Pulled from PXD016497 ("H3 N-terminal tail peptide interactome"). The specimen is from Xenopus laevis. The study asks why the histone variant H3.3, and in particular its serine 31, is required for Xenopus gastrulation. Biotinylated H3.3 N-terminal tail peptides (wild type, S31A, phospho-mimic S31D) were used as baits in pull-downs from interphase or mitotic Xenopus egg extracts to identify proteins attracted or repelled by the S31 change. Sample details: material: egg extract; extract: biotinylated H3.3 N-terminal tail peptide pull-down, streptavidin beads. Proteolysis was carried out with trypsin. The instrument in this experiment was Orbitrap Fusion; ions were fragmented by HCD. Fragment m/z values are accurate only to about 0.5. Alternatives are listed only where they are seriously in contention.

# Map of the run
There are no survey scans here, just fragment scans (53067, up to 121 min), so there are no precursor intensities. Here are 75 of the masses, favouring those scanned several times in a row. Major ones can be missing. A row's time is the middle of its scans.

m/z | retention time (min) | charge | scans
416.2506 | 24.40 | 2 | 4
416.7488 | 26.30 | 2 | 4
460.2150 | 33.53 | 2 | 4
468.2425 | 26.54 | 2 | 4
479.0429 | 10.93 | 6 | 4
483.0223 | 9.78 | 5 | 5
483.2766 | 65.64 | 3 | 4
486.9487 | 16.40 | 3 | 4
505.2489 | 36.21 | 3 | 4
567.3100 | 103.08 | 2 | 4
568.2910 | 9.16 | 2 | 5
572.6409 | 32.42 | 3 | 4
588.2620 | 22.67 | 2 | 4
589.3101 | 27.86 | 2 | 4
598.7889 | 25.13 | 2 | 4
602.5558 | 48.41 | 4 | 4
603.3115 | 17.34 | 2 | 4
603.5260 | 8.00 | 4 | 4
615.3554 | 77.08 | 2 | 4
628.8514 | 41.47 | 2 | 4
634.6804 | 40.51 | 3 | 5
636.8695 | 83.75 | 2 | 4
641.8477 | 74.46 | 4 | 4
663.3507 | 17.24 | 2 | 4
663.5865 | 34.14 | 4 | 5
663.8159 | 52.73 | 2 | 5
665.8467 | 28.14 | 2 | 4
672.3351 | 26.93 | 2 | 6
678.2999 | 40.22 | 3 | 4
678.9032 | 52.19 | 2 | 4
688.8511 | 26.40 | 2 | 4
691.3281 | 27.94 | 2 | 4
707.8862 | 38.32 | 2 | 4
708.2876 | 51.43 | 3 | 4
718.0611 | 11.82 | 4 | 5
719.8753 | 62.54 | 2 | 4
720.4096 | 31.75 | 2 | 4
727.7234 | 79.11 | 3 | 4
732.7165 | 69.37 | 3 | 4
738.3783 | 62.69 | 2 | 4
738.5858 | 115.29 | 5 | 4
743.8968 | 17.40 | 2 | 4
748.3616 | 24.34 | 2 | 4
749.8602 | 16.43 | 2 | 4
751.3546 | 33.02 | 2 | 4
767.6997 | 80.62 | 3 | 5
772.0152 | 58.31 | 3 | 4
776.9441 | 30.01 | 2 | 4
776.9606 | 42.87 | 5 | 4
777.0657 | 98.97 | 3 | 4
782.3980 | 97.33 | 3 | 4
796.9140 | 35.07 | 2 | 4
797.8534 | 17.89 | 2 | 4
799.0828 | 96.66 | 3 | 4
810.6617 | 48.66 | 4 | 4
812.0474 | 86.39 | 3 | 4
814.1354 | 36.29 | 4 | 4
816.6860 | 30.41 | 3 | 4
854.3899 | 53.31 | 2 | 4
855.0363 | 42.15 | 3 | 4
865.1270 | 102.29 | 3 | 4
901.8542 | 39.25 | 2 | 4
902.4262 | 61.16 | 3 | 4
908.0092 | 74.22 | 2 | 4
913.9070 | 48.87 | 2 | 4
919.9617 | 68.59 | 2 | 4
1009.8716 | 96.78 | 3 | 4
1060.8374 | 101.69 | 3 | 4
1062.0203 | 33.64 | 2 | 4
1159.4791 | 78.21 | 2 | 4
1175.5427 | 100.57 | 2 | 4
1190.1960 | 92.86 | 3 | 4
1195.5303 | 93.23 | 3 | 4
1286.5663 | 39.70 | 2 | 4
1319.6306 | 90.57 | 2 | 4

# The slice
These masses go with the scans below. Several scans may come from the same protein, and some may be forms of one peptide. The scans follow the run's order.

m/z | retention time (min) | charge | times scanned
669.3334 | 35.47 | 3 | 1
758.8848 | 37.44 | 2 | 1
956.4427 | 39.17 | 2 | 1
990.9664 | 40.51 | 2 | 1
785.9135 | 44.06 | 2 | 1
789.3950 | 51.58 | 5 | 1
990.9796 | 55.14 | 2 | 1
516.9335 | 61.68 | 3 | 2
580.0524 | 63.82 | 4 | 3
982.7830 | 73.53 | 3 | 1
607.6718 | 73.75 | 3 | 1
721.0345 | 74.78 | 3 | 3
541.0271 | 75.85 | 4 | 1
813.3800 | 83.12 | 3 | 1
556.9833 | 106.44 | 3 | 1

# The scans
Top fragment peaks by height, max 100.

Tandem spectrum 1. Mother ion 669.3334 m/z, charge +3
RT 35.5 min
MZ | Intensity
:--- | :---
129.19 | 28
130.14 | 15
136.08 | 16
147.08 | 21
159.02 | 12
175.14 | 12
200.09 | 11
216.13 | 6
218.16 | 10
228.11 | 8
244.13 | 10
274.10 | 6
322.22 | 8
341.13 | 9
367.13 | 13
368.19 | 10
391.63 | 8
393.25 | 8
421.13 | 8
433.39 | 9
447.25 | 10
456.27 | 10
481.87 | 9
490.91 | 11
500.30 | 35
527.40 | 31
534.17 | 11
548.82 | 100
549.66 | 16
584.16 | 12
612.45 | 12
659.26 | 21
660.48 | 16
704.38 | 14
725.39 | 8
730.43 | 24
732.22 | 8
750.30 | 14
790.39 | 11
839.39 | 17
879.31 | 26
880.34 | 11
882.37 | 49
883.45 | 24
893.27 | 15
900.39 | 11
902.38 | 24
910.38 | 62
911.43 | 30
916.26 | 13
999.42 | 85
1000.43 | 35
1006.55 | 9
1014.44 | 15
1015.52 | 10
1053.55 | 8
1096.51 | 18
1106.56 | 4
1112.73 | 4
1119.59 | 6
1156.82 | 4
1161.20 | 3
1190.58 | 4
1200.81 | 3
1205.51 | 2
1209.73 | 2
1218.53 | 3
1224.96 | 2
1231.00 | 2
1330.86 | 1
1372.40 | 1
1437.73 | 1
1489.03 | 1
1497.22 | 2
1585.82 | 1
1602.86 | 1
Interpretation: GWLRDPNAPPGDAGEQAVR, probability 0.99
Matched peaks:
  548.82 y11++
  999.42 y10+
  910.38 b8+
  882.37 y17++
  1000.43 y10+ iso1
  500.30 y10++
  911.43 b8+ iso1
  902.38 y9+
  730.43 y7+
  659.26 y6+
  1096.51 y11+
  839.39 b7+
  916.26 b18++
  584.16 y12++
  175.14 y1+
  159.02 immonium W
  244.13 b2+
  725.39 b6+
  274.10 y2+
  216.13 a2+

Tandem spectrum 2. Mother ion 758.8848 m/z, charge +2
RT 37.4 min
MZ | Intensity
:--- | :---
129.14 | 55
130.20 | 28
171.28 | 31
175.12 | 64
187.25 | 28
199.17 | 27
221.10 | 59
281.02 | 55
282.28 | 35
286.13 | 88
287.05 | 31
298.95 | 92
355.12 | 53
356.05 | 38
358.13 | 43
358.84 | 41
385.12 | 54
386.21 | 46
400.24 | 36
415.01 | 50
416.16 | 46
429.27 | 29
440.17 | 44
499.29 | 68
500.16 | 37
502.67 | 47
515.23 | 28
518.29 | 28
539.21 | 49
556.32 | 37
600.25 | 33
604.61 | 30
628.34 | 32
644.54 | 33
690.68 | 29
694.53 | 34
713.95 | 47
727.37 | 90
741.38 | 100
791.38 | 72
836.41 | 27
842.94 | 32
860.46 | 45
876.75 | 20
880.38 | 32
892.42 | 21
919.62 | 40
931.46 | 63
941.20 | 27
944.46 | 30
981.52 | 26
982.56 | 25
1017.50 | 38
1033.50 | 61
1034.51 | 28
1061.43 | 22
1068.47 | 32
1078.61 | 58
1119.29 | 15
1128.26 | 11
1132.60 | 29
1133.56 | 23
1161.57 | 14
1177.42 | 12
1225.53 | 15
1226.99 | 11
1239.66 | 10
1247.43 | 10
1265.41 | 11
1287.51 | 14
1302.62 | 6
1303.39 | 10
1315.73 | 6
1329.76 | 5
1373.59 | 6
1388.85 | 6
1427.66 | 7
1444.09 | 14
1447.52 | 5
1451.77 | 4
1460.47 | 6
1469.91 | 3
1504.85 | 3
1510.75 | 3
Interpretation: VGEVVNQPMM(ox)VAAR, probability 0.60 / VGEVVNQPM(ox)MVAAR, probability 0.30
Matched peaks for the first candidate:
  286.13 b3+
  791.38 y7+
  175.12 y1+
  1033.50 y9+
  129.14 a2+
  385.12 b4+
  919.62 y8+
  694.53 y6+
  1132.60 y10+
  1034.51 y9+ iso1
  1133.56 y10+ iso1

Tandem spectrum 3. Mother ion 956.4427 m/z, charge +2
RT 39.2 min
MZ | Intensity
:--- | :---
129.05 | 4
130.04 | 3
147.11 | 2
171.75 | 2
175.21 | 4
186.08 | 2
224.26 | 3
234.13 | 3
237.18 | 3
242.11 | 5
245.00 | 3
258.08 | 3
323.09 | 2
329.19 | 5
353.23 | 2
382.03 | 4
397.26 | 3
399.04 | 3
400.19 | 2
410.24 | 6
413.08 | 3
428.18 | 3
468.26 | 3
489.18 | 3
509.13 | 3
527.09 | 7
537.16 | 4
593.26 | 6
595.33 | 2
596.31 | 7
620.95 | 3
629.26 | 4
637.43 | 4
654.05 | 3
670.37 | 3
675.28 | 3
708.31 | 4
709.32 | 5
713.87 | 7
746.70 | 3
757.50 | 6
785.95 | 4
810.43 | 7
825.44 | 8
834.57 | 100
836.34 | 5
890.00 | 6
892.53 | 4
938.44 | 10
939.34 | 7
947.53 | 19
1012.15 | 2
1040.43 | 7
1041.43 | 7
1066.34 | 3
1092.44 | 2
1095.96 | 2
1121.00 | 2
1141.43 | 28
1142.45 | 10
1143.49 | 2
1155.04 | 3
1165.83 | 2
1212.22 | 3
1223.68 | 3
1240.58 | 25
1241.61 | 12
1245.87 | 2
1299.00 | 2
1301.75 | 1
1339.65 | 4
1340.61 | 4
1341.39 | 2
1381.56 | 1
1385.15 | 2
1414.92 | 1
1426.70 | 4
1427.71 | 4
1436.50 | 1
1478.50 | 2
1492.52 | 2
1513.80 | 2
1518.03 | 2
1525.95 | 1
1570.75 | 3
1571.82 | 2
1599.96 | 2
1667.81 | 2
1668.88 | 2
Interpretation: DEPGSSVVTCTKDSMTVR, probability 0.99
Matched peaks:
  834.57 y16++
  1141.43 y10+
  1240.58 y11+
  947.53 p-H2O++
  1241.61 y11+ iso1
  1142.45 y10+ iso1
  1040.43 y9+
  713.87 y13++
  593.26 y5+
  757.50 y14++
  836.34 y7+
  175.21 y1+
  708.31 y6+
  785.95 y15++
  1426.70 y13+
  1339.65 y12+
  1427.71 y13+ iso1
  1340.61 y12+ iso1
  468.26 b5-H2O+
  1570.75 y15+
  620.95 y11++
  245.00 b2+
  670.37 y12++
  489.18 y4-NH3+
  399.04 b4+
  1513.80 y14+
  1571.82 y15+ iso1
  1667.81 y16+

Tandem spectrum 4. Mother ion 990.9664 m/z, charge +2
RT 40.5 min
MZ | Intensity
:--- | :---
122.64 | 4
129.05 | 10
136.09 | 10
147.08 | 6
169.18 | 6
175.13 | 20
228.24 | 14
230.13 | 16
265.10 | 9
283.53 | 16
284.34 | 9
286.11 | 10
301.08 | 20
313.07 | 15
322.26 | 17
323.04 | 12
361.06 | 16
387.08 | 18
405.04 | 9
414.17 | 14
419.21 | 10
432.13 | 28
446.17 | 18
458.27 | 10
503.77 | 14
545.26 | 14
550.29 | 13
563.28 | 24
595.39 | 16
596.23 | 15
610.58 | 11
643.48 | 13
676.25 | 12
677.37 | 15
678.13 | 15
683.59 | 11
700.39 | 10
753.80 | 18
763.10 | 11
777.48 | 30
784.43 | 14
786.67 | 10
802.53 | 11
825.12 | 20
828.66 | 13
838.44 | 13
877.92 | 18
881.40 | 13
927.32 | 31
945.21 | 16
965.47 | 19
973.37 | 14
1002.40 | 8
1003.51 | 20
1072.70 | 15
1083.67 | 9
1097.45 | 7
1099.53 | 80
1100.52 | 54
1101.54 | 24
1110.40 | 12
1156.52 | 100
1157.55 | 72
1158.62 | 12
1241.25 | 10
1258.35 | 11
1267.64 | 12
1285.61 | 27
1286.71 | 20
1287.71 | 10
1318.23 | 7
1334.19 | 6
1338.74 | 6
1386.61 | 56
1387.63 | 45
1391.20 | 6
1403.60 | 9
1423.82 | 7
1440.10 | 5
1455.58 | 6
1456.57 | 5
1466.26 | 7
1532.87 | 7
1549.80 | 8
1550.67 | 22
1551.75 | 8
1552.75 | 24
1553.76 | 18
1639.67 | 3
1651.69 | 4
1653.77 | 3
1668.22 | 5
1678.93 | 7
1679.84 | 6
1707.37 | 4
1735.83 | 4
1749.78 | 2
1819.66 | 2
Interpretation: MTAGAYTEGPPQTLSAEEK, probability 0.99
Matched peaks:
  1156.52 y11+
  1099.53 y10+
  1157.55 y11+ iso1
  1386.61 y13+
  1100.52 y10+ iso1
  1387.63 y13+ iso1
  777.48 y7+
  432.13 b5+
  1285.61 y12+
  563.28 y5+
  1286.71 y12+ iso1
  387.08 y3-H2O+
  361.06 b4+
  545.26 y5-H2O+
  414.17 b5-H2O+
  550.29 y10++
  643.48 y12++
  676.25 y6+
  458.27 y4-H2O+
  286.11 b3-H2O+
  136.09 immonium Y
  129.05 y1-H2O+
  405.04 y3+
  1002.40 y9+
  1549.80 y14+
  147.08 y1+

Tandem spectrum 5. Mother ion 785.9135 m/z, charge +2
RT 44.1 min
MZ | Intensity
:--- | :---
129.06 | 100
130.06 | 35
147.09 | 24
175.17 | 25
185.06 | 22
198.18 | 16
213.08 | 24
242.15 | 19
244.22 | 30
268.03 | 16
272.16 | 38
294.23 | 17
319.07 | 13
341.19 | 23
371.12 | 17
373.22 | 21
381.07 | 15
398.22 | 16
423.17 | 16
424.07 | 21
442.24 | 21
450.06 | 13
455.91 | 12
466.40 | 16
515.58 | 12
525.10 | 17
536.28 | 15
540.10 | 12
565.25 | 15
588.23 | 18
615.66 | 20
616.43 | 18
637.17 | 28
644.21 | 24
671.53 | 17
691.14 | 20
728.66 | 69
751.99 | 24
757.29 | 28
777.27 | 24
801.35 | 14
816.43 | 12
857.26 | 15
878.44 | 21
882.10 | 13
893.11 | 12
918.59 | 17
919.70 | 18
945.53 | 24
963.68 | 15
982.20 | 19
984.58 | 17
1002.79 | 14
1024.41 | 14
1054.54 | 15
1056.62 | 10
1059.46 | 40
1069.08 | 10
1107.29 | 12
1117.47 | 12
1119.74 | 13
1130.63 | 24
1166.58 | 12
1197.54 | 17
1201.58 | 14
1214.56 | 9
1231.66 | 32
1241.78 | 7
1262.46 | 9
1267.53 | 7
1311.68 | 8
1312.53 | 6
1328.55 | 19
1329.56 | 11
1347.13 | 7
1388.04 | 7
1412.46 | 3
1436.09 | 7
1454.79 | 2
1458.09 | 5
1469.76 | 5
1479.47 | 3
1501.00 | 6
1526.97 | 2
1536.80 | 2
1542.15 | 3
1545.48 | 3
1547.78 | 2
Interpretation: not identified

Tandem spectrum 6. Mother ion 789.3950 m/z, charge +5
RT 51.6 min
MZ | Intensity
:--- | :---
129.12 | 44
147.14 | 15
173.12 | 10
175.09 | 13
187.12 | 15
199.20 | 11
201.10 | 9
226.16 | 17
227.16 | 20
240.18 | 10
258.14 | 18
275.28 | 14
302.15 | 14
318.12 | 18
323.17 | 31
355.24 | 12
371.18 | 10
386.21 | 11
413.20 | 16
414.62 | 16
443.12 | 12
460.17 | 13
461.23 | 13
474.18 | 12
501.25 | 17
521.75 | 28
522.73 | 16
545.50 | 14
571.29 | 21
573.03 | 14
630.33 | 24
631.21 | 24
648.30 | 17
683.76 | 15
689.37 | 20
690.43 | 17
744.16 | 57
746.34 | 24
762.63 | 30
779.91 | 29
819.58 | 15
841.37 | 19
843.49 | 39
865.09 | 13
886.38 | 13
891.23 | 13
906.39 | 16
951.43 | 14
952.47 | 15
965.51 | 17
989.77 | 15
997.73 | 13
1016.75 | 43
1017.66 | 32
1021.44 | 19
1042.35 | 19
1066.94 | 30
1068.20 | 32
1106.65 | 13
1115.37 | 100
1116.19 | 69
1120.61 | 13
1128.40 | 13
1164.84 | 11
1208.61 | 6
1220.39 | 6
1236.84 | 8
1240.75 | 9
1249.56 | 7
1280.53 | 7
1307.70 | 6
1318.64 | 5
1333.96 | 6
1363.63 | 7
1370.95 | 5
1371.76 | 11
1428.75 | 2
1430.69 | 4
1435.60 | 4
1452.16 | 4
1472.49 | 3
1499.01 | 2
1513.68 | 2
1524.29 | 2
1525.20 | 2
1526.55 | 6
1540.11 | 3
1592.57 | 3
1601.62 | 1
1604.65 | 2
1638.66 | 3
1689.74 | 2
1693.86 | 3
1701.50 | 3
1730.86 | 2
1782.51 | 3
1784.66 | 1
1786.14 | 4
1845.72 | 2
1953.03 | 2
Interpretation: LSDDAAPPKPPLPEGEVPPPRPPPPDEKDEEFPEQK picked at isotope +1, probability 0.99
Matched peaks:
  1115.37 y19++
  129.12 y1-H2O+
  1016.75 y27+++
  1066.94 y18++
  630.33 y5-H2O+
  1021.44 y8+
  258.14 y2-NH3+
  648.30 y5+
  501.25 y4+
  413.20 b4-H2O+
  906.39 y7+
  147.14 y1+
  545.50 b11++
  275.28 y2+
  1120.61 b22-H2O++
  474.18 a5+
  1164.84 y20++
  386.21 y3-H2O+
  173.12 a2+
  201.10 b2+
  1370.95 y24++
  1452.16 b28-H2O++
  1524.29 y27++
  1428.75 b14+

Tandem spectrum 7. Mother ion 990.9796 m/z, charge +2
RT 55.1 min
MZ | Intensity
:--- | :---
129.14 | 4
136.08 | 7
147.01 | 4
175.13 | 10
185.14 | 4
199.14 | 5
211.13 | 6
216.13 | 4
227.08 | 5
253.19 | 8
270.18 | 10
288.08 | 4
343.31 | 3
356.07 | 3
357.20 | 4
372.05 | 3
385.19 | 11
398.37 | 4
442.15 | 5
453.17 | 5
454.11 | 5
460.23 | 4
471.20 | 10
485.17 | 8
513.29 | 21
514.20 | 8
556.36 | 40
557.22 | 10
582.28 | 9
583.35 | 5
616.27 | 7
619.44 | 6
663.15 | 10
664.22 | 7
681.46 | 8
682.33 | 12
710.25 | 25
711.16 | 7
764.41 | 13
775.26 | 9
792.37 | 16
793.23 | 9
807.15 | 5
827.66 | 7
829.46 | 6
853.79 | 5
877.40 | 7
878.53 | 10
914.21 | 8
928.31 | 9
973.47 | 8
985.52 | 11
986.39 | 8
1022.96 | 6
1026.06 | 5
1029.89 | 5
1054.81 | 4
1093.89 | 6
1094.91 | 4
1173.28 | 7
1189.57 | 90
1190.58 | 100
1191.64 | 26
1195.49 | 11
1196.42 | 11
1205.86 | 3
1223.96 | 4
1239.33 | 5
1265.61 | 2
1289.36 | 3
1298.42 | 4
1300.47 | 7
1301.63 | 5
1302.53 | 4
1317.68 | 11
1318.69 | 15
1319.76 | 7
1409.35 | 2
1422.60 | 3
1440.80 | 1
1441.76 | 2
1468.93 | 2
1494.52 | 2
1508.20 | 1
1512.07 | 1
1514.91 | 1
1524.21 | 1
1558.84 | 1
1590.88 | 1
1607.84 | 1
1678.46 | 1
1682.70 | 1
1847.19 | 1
Interpretation: LRDGAC(triox)QPSQITNNFLR, probability 0.90
Matched peaks:
  1189.57 y10+
  513.29 b5+
  792.37 b7+
  1318.69 b12+
  764.41 y6+
  1317.68 y11+
  385.19 b3+
  175.13 y1+
  270.18 b2+
  775.26 b7-NH3+
  793.23 b7+ iso1
  253.19 b2-NH3+
  514.20 b5+ iso1
  877.40 y7+
  1319.76 b12+ iso1
  442.15 b4+
  357.20 a3+
  288.08 y2+

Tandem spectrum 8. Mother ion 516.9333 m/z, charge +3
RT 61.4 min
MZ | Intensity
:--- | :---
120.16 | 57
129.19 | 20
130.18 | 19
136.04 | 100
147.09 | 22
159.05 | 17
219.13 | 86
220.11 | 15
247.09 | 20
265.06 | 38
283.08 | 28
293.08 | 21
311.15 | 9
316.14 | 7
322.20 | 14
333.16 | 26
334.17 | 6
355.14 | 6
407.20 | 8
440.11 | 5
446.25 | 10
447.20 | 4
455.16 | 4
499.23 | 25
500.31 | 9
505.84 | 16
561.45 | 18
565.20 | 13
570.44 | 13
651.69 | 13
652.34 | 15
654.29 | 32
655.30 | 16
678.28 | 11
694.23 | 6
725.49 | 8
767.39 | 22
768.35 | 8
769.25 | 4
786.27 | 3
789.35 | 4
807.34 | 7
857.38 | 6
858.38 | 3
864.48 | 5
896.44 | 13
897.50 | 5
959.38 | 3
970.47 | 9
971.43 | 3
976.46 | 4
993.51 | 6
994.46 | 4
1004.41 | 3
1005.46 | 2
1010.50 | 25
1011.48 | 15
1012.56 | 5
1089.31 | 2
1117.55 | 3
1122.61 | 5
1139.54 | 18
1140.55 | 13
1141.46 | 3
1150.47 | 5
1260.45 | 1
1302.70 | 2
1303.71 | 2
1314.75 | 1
Interpretation: VFYENEIHALWK, probability 0.99
Matched peaks:
  136.04 immonium Y
  219.13 a2+
  120.16 immonium F
  654.29 y5+
  333.16 y2+
  499.23 y4-H2O+
  1010.50 y8+
  147.09 y1+
  767.39 y6+
  247.09 b2+
  1139.54 y9+
  561.45 y9-H2O++
  159.05 immonium W
  505.84 y8++
  655.30 y5+ iso1
  1011.48 y8+ iso1
  570.44 y9++
  896.44 y7+
  1140.55 y9+ iso1
  651.69 y10++
  446.25 y3+
  500.31 y4-H2O+ iso1
  768.35 y6+ iso1
  725.49 y11++
  316.14 y2-NH3+
  993.51 y8-NH3+
  1122.61 y9-NH3+
  897.50 y7+ iso1
  994.46 y8-NH3+ iso1
  1302.70 y10+

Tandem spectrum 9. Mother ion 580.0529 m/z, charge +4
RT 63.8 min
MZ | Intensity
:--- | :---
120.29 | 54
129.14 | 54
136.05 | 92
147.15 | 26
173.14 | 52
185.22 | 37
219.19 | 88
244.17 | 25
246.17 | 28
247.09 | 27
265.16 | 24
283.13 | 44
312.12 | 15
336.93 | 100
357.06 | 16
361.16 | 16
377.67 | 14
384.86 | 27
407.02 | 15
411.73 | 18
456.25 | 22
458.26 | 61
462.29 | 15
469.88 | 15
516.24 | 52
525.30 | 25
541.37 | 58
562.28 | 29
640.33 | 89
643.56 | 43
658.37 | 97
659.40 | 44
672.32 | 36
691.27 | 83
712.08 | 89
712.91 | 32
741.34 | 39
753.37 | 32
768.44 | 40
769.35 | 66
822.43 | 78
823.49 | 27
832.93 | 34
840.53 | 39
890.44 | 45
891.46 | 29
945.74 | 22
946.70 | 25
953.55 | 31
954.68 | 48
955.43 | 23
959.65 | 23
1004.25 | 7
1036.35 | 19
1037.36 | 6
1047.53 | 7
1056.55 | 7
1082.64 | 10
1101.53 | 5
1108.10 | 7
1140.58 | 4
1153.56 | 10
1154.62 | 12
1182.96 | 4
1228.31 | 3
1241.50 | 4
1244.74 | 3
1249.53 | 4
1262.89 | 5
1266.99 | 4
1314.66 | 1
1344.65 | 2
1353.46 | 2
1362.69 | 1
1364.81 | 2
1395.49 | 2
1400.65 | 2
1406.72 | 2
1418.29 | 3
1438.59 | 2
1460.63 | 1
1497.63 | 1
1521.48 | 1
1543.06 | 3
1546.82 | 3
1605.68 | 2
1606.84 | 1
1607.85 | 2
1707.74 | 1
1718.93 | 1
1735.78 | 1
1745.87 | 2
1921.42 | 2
Compared with scan 8, the neutral mass is about 768.40 Da heavier. Moved by the same mass, divided by the ion's charge: scan 8's y2+ to 1101.53 (y8+ here), y8++ to 890.44 (y14++ here), y9++ to 954.68 (y15++ here), y10++ to 1036.35 (y16++ here).
Interpretation: VFYENEIHALWKDFPPRR, probability 0.99
Matched peaks:
  336.93 y5++
  136.05 immonium Y
  712.08 y11++
  219.19 a2+
  691.27 y16+++
  458.26 y7++
  120.29 immonium F
  954.68 y15++
  890.44 y14++
  643.56 y10++
  768.44 y12++
  672.32 y5+
  832.93 y13++
  525.30 y4+
  945.74 b15++ or y15-H2O++
  1036.35 y16++
  1101.53 y8+

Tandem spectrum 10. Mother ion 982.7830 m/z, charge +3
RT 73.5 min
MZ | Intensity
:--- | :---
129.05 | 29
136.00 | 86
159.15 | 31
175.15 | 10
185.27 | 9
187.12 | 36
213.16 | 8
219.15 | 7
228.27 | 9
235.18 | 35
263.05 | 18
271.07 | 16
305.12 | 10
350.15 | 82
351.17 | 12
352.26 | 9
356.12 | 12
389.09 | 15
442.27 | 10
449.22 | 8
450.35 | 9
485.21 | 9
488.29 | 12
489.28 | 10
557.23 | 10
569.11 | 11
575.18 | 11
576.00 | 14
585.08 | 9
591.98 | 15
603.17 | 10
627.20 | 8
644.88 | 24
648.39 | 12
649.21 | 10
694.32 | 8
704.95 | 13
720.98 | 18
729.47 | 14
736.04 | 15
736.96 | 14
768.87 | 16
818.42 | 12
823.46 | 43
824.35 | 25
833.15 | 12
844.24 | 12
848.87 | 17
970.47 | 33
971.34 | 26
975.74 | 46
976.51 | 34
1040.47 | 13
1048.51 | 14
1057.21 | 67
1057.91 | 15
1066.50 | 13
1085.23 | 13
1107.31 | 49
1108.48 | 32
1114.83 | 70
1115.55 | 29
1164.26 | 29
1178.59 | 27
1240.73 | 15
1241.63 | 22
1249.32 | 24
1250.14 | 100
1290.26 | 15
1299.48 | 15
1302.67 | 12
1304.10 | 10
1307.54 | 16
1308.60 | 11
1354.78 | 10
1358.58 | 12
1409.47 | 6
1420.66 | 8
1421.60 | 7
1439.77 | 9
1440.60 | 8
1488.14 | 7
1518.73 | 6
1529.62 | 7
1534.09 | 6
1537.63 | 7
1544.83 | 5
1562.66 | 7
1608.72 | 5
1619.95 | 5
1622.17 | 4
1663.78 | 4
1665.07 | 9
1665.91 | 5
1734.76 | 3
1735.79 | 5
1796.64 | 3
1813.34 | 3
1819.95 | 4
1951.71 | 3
Interpretation: SVYVGNVDYGGTAQDLEAHFSSCGSINR, probability 0.98
Matched peaks:
  136.00 immonium Y
  350.15 b3+
  1114.83 y21++
  1057.21 y20++
  975.74 y19++
  823.46 y8+
  187.12 b2+
  970.47 y9+
  159.15 a2+
  1164.26 y22++
  1178.59 y11+
  971.34 y9+ iso1
  824.35 y8+ iso1
  1307.54 y12+
  1299.48 y25++
  1240.73 y24-H2O++
  1290.26 y25-H2O++
  488.29 b5-H2O+
  351.17 b3+ iso1
  1308.60 y12+ iso1
  175.15 y1+
  489.28 y4+
  1420.66 y13+
  449.22 b4+
  1421.60 y13+ iso1
  1518.73 y14-NH3+
  1663.78 y15+
  1734.76 y16+

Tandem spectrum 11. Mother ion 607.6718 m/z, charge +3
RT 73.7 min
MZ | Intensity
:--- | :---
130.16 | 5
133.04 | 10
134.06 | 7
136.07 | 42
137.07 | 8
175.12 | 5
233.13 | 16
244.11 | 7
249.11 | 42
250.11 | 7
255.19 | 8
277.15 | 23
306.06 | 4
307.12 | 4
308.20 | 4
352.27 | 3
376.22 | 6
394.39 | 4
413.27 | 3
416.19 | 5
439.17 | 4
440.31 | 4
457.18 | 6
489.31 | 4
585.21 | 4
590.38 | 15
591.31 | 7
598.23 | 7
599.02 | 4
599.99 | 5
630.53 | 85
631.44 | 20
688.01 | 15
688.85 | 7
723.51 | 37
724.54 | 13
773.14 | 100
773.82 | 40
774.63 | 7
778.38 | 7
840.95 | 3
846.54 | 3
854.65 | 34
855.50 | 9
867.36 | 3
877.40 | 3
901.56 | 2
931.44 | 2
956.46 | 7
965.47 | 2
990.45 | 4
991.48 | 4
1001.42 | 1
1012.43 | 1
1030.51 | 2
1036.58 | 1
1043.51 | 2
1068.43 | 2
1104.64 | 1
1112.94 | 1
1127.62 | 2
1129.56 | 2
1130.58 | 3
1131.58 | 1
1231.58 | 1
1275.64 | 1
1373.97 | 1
Interpretation: LYVADLRLVSQFGSPR, probability 0.99
Matched peaks:
  773.14 y14++
  630.53 y11++
  136.07 immonium Y
  249.11 a2+
  723.51 y13++
  854.65 y15++
  277.15 b2+
  688.01 y12++
  255.19 y2-NH3+
  778.38 y7+
  376.22 b3+
  175.12 y1+
  990.45 y9+
  439.17 y8++
  877.40 y8+
  1130.58 b10+
  1043.51 b9+
  1131.58 b10+ iso1

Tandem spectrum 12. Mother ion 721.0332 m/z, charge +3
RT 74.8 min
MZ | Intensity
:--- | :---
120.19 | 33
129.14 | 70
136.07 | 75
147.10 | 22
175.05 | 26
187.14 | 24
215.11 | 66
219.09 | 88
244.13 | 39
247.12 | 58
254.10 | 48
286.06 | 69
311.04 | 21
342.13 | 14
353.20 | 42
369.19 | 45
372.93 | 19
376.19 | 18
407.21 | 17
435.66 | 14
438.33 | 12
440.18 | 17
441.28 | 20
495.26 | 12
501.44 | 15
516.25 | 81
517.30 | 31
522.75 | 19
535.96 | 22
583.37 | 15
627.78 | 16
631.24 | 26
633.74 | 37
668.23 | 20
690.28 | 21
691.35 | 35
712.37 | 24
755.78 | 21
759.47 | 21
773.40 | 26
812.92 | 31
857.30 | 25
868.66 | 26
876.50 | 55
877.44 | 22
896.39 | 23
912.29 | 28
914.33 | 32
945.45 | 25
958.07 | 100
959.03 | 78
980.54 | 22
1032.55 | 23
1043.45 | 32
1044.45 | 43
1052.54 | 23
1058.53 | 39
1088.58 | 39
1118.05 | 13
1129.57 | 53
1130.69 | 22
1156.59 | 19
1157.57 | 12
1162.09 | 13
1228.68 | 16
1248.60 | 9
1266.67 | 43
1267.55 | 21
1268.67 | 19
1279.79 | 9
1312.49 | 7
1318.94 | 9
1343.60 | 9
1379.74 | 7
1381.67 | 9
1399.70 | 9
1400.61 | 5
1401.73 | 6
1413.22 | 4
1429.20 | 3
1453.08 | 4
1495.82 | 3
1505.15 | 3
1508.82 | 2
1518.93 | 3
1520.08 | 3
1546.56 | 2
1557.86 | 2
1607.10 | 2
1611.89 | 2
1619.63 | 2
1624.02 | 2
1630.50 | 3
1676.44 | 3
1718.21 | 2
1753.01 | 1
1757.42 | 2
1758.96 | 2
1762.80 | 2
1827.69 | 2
Compared with scan 9, this peptide measures about 156.10 Da lighter. Shifted by that mass, divided by the ion's charge: scan 9's y4+ to 369.19 (y3+ here), y5+ to 516.25 (y4+ here), y8+ to 945.45 (y7+ here), y11++ to 633.74 (y10++ here), y12++ to 690.28 (y11++ here).
Interpretation: VFYENEIHALWKDFPPR, probability 0.99
Matched peaks:
  958.07 y15++
  219.09 a2+
  516.25 y4+
  136.07 immonium Y
  247.12 b2+
  876.50 y14++
  1129.57 y9+
  254.10 y2-H2O+
  369.19 y3+
  1266.67 y10+
  1058.53 y8+
  633.74 y10++
  120.19 immonium F
  517.30 y4+ iso1
  175.05 y1+
  631.24 y5+
  945.45 y7+
  1032.55 b8+
  1130.69 y9+ iso1
  690.28 y11++
  1267.55 y10+ iso1
  759.47 y6+
  1248.60 y10-H2O+
  1379.74 y11+
  1508.82 y12+

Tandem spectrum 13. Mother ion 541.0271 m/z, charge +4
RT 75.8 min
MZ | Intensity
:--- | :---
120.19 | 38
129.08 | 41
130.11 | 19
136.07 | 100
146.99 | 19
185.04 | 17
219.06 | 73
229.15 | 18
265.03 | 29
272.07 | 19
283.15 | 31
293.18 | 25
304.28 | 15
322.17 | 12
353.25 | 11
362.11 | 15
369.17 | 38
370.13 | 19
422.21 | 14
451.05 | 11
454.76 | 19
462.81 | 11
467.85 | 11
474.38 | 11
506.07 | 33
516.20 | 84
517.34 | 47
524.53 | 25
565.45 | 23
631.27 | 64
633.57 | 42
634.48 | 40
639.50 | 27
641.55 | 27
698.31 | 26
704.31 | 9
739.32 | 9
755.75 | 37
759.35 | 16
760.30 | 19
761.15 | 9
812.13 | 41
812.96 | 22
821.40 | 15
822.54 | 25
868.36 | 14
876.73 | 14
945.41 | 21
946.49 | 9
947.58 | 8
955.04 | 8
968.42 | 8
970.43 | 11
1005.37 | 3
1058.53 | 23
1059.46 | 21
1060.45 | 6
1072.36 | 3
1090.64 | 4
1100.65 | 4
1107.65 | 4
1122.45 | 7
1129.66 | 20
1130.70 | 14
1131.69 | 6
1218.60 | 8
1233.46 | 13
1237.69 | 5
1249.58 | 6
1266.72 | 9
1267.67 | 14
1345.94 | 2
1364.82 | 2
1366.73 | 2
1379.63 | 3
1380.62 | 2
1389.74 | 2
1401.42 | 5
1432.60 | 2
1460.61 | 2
The same neutral mass as scan 12, in a different charge state. Recurring here: that scan's y6+, y7+, y8+, y9+, y10+, y10++, y11+ and y14++.
Interpretation: VFYENEIHALWKDFPPR, probability 0.99
Matched peaks:
  136.07 immonium Y
  516.20 y4+
  219.06 a2+
  631.27 y5+
  633.57 y10++
  812.13 y13++
  369.17 y3+
  120.19 immonium F
  565.45 y9++
  1058.53 y8+
  945.41 y7+
  1129.66 y9+
  272.07 y2+
  229.15 b2-H2O+
  185.04 y3++
  759.35 y6+
  1130.70 y9+ iso1
  876.73 y14++
  946.49 y7+ iso1
  1266.72 y10+
  1249.58 y10-NH3+
  1379.63 y11+
  1380.62 y11+ iso1

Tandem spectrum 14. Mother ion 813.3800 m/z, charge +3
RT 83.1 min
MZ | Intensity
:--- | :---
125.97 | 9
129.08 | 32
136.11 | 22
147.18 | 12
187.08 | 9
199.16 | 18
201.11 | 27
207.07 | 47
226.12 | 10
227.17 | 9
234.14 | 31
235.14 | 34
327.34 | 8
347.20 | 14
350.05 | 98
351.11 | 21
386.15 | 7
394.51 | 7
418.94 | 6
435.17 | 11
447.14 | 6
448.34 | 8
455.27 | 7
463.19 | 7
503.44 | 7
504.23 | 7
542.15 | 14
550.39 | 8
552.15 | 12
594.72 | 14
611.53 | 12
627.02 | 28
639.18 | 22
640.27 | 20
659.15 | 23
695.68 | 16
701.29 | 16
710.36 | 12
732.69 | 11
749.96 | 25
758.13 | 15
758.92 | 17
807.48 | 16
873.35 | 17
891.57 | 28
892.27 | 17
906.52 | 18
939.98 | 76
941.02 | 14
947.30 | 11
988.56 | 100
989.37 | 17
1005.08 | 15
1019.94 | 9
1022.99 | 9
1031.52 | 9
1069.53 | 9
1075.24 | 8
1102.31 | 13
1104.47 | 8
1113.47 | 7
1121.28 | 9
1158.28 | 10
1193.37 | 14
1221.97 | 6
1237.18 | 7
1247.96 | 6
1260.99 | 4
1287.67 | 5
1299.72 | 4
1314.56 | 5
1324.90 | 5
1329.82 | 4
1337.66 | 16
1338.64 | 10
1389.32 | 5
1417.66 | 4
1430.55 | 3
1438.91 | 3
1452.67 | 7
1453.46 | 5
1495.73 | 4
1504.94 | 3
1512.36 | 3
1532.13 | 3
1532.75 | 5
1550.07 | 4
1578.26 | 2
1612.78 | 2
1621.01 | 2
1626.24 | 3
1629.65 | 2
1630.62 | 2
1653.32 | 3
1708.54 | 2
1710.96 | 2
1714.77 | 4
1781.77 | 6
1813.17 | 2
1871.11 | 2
Interpretation: SFDIPPPTMDPDHDYYSIISK, probability 0.99
Matched peaks:
  988.56 y8+ or y17++
  350.05 b3+
  939.98 y16++
  207.07 a2+
  235.14 b2+
  129.08 y1-H2O+
  234.14 y2+
  627.02 y16+++
  891.57 y15++
  136.11 immonium Y
  351.11 b3+ iso1
  873.35 y7+
  1337.66 y11+
  807.48 p-H2O+++
  347.20 y3+
  594.72 y15+++
  147.18 y1+
  710.36 y6+
  1338.64 y11+ iso1
  463.19 b4+
  1452.67 y12+
  1781.77 y15+

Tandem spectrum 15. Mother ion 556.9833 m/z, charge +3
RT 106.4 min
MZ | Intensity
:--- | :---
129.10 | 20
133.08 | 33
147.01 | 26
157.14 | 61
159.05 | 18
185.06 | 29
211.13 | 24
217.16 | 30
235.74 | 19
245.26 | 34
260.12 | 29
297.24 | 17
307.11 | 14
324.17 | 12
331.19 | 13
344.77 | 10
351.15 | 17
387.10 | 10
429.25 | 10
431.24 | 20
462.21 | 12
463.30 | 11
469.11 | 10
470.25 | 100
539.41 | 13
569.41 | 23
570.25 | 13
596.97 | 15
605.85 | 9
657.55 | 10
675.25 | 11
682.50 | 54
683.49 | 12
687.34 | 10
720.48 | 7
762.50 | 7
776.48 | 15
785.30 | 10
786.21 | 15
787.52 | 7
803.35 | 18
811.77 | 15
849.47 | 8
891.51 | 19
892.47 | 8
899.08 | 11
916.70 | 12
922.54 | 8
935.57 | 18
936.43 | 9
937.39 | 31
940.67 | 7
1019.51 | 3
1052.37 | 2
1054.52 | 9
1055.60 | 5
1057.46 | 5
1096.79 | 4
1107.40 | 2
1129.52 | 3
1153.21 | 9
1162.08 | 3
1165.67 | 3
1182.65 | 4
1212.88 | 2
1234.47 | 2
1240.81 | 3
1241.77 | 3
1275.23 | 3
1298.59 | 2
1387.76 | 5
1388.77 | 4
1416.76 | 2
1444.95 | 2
Interpretation: ALPFWNEEIVPLIK, probability 0.99
Matched peaks:
  470.25 y4+
  157.14 a2+
  682.50 y6+
  185.06 b2+
  260.12 y2+
  147.01 y1+
  569.41 y5+
  129.10 y1-H2O+
  235.74 y4++
  159.05 immonium W
  683.49 y6+ iso1
  462.21 y8-NH3++ or y8-H2O++
  429.25 b4+
  1054.52 y9+
  922.54 y8-H2O+
  940.67 y8+
  1387.76 y11+
  1055.60 y9+ iso1
  1388.77 y11+ iso1
  1240.81 y10+
  1241.77 y10+ iso1

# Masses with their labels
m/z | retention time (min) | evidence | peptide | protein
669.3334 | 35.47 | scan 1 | GWLRDPNAPPGDAGEQAVR | vcl.S
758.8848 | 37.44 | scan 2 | VGEVVNQPMM(ox)VAAR (site uncertain) | vcl.S
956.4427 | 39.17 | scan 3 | DEPGSSVVTCTKDSMTVR | xlZPA
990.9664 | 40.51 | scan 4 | MTAGAYTEGPPQTLSAEEK | a variant or close relative of Pabpn1l-a
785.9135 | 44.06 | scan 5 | no label | -
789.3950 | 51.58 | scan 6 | LSDDAAPPKPPLPEGEVPPPRPPPPDEKDEEFPEQK picked at isotope +1 | vcl.S
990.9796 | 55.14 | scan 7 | LRDGAC(triox)QPSQITNNFLR | xlZPA
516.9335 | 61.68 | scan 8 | VFYENEIHALWK | xlZPA
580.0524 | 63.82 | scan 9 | VFYENEIHALWKDFPPRR | xlZPA
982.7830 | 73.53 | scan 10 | SVYVGNVDYGGTAQDLEAHFSSCGSINR | Pabpn1l-a
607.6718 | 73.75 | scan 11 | LYVADLRLVSQFGSPR | xlZPA
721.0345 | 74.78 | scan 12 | VFYENEIHALWKDFPPR | xlZPA
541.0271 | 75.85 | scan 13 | VFYENEIHALWKDFPPR | xlZPA
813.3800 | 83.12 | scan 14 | SFDIPPPTMDPDHDYYSIISK | pgam1.S
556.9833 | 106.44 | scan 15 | ALPFWNEEIVPLIK | pgam1.S

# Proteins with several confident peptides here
- Scans 1, 2 and 6: 3 peptides of Vinculin (vcl.S, A0A8J0U1K5). These scans cover residues 282-300 and 854-903 of its 1145 residues.
- Scans 3, 7, 8, 9, 11, 12 and 13: 6 peptides of XlZPA protein (xlZPA, Q32N43). These scans cover residues 130-147, 220-235, 377-393 and 412-429 of its 702 residues.
- Scans 4 and 10: 2 peptides of Embryonic polyadenylate-binding protein 2-A (Pabpn1l-a, Q804A5) or of its close relatives.
- Scans 14 and 15: 2 peptides of Phosphoglycerate mutase (pgam1.S, Q6AZP8). These scans cover residues 118-138 and 163-176 of its 254 residues.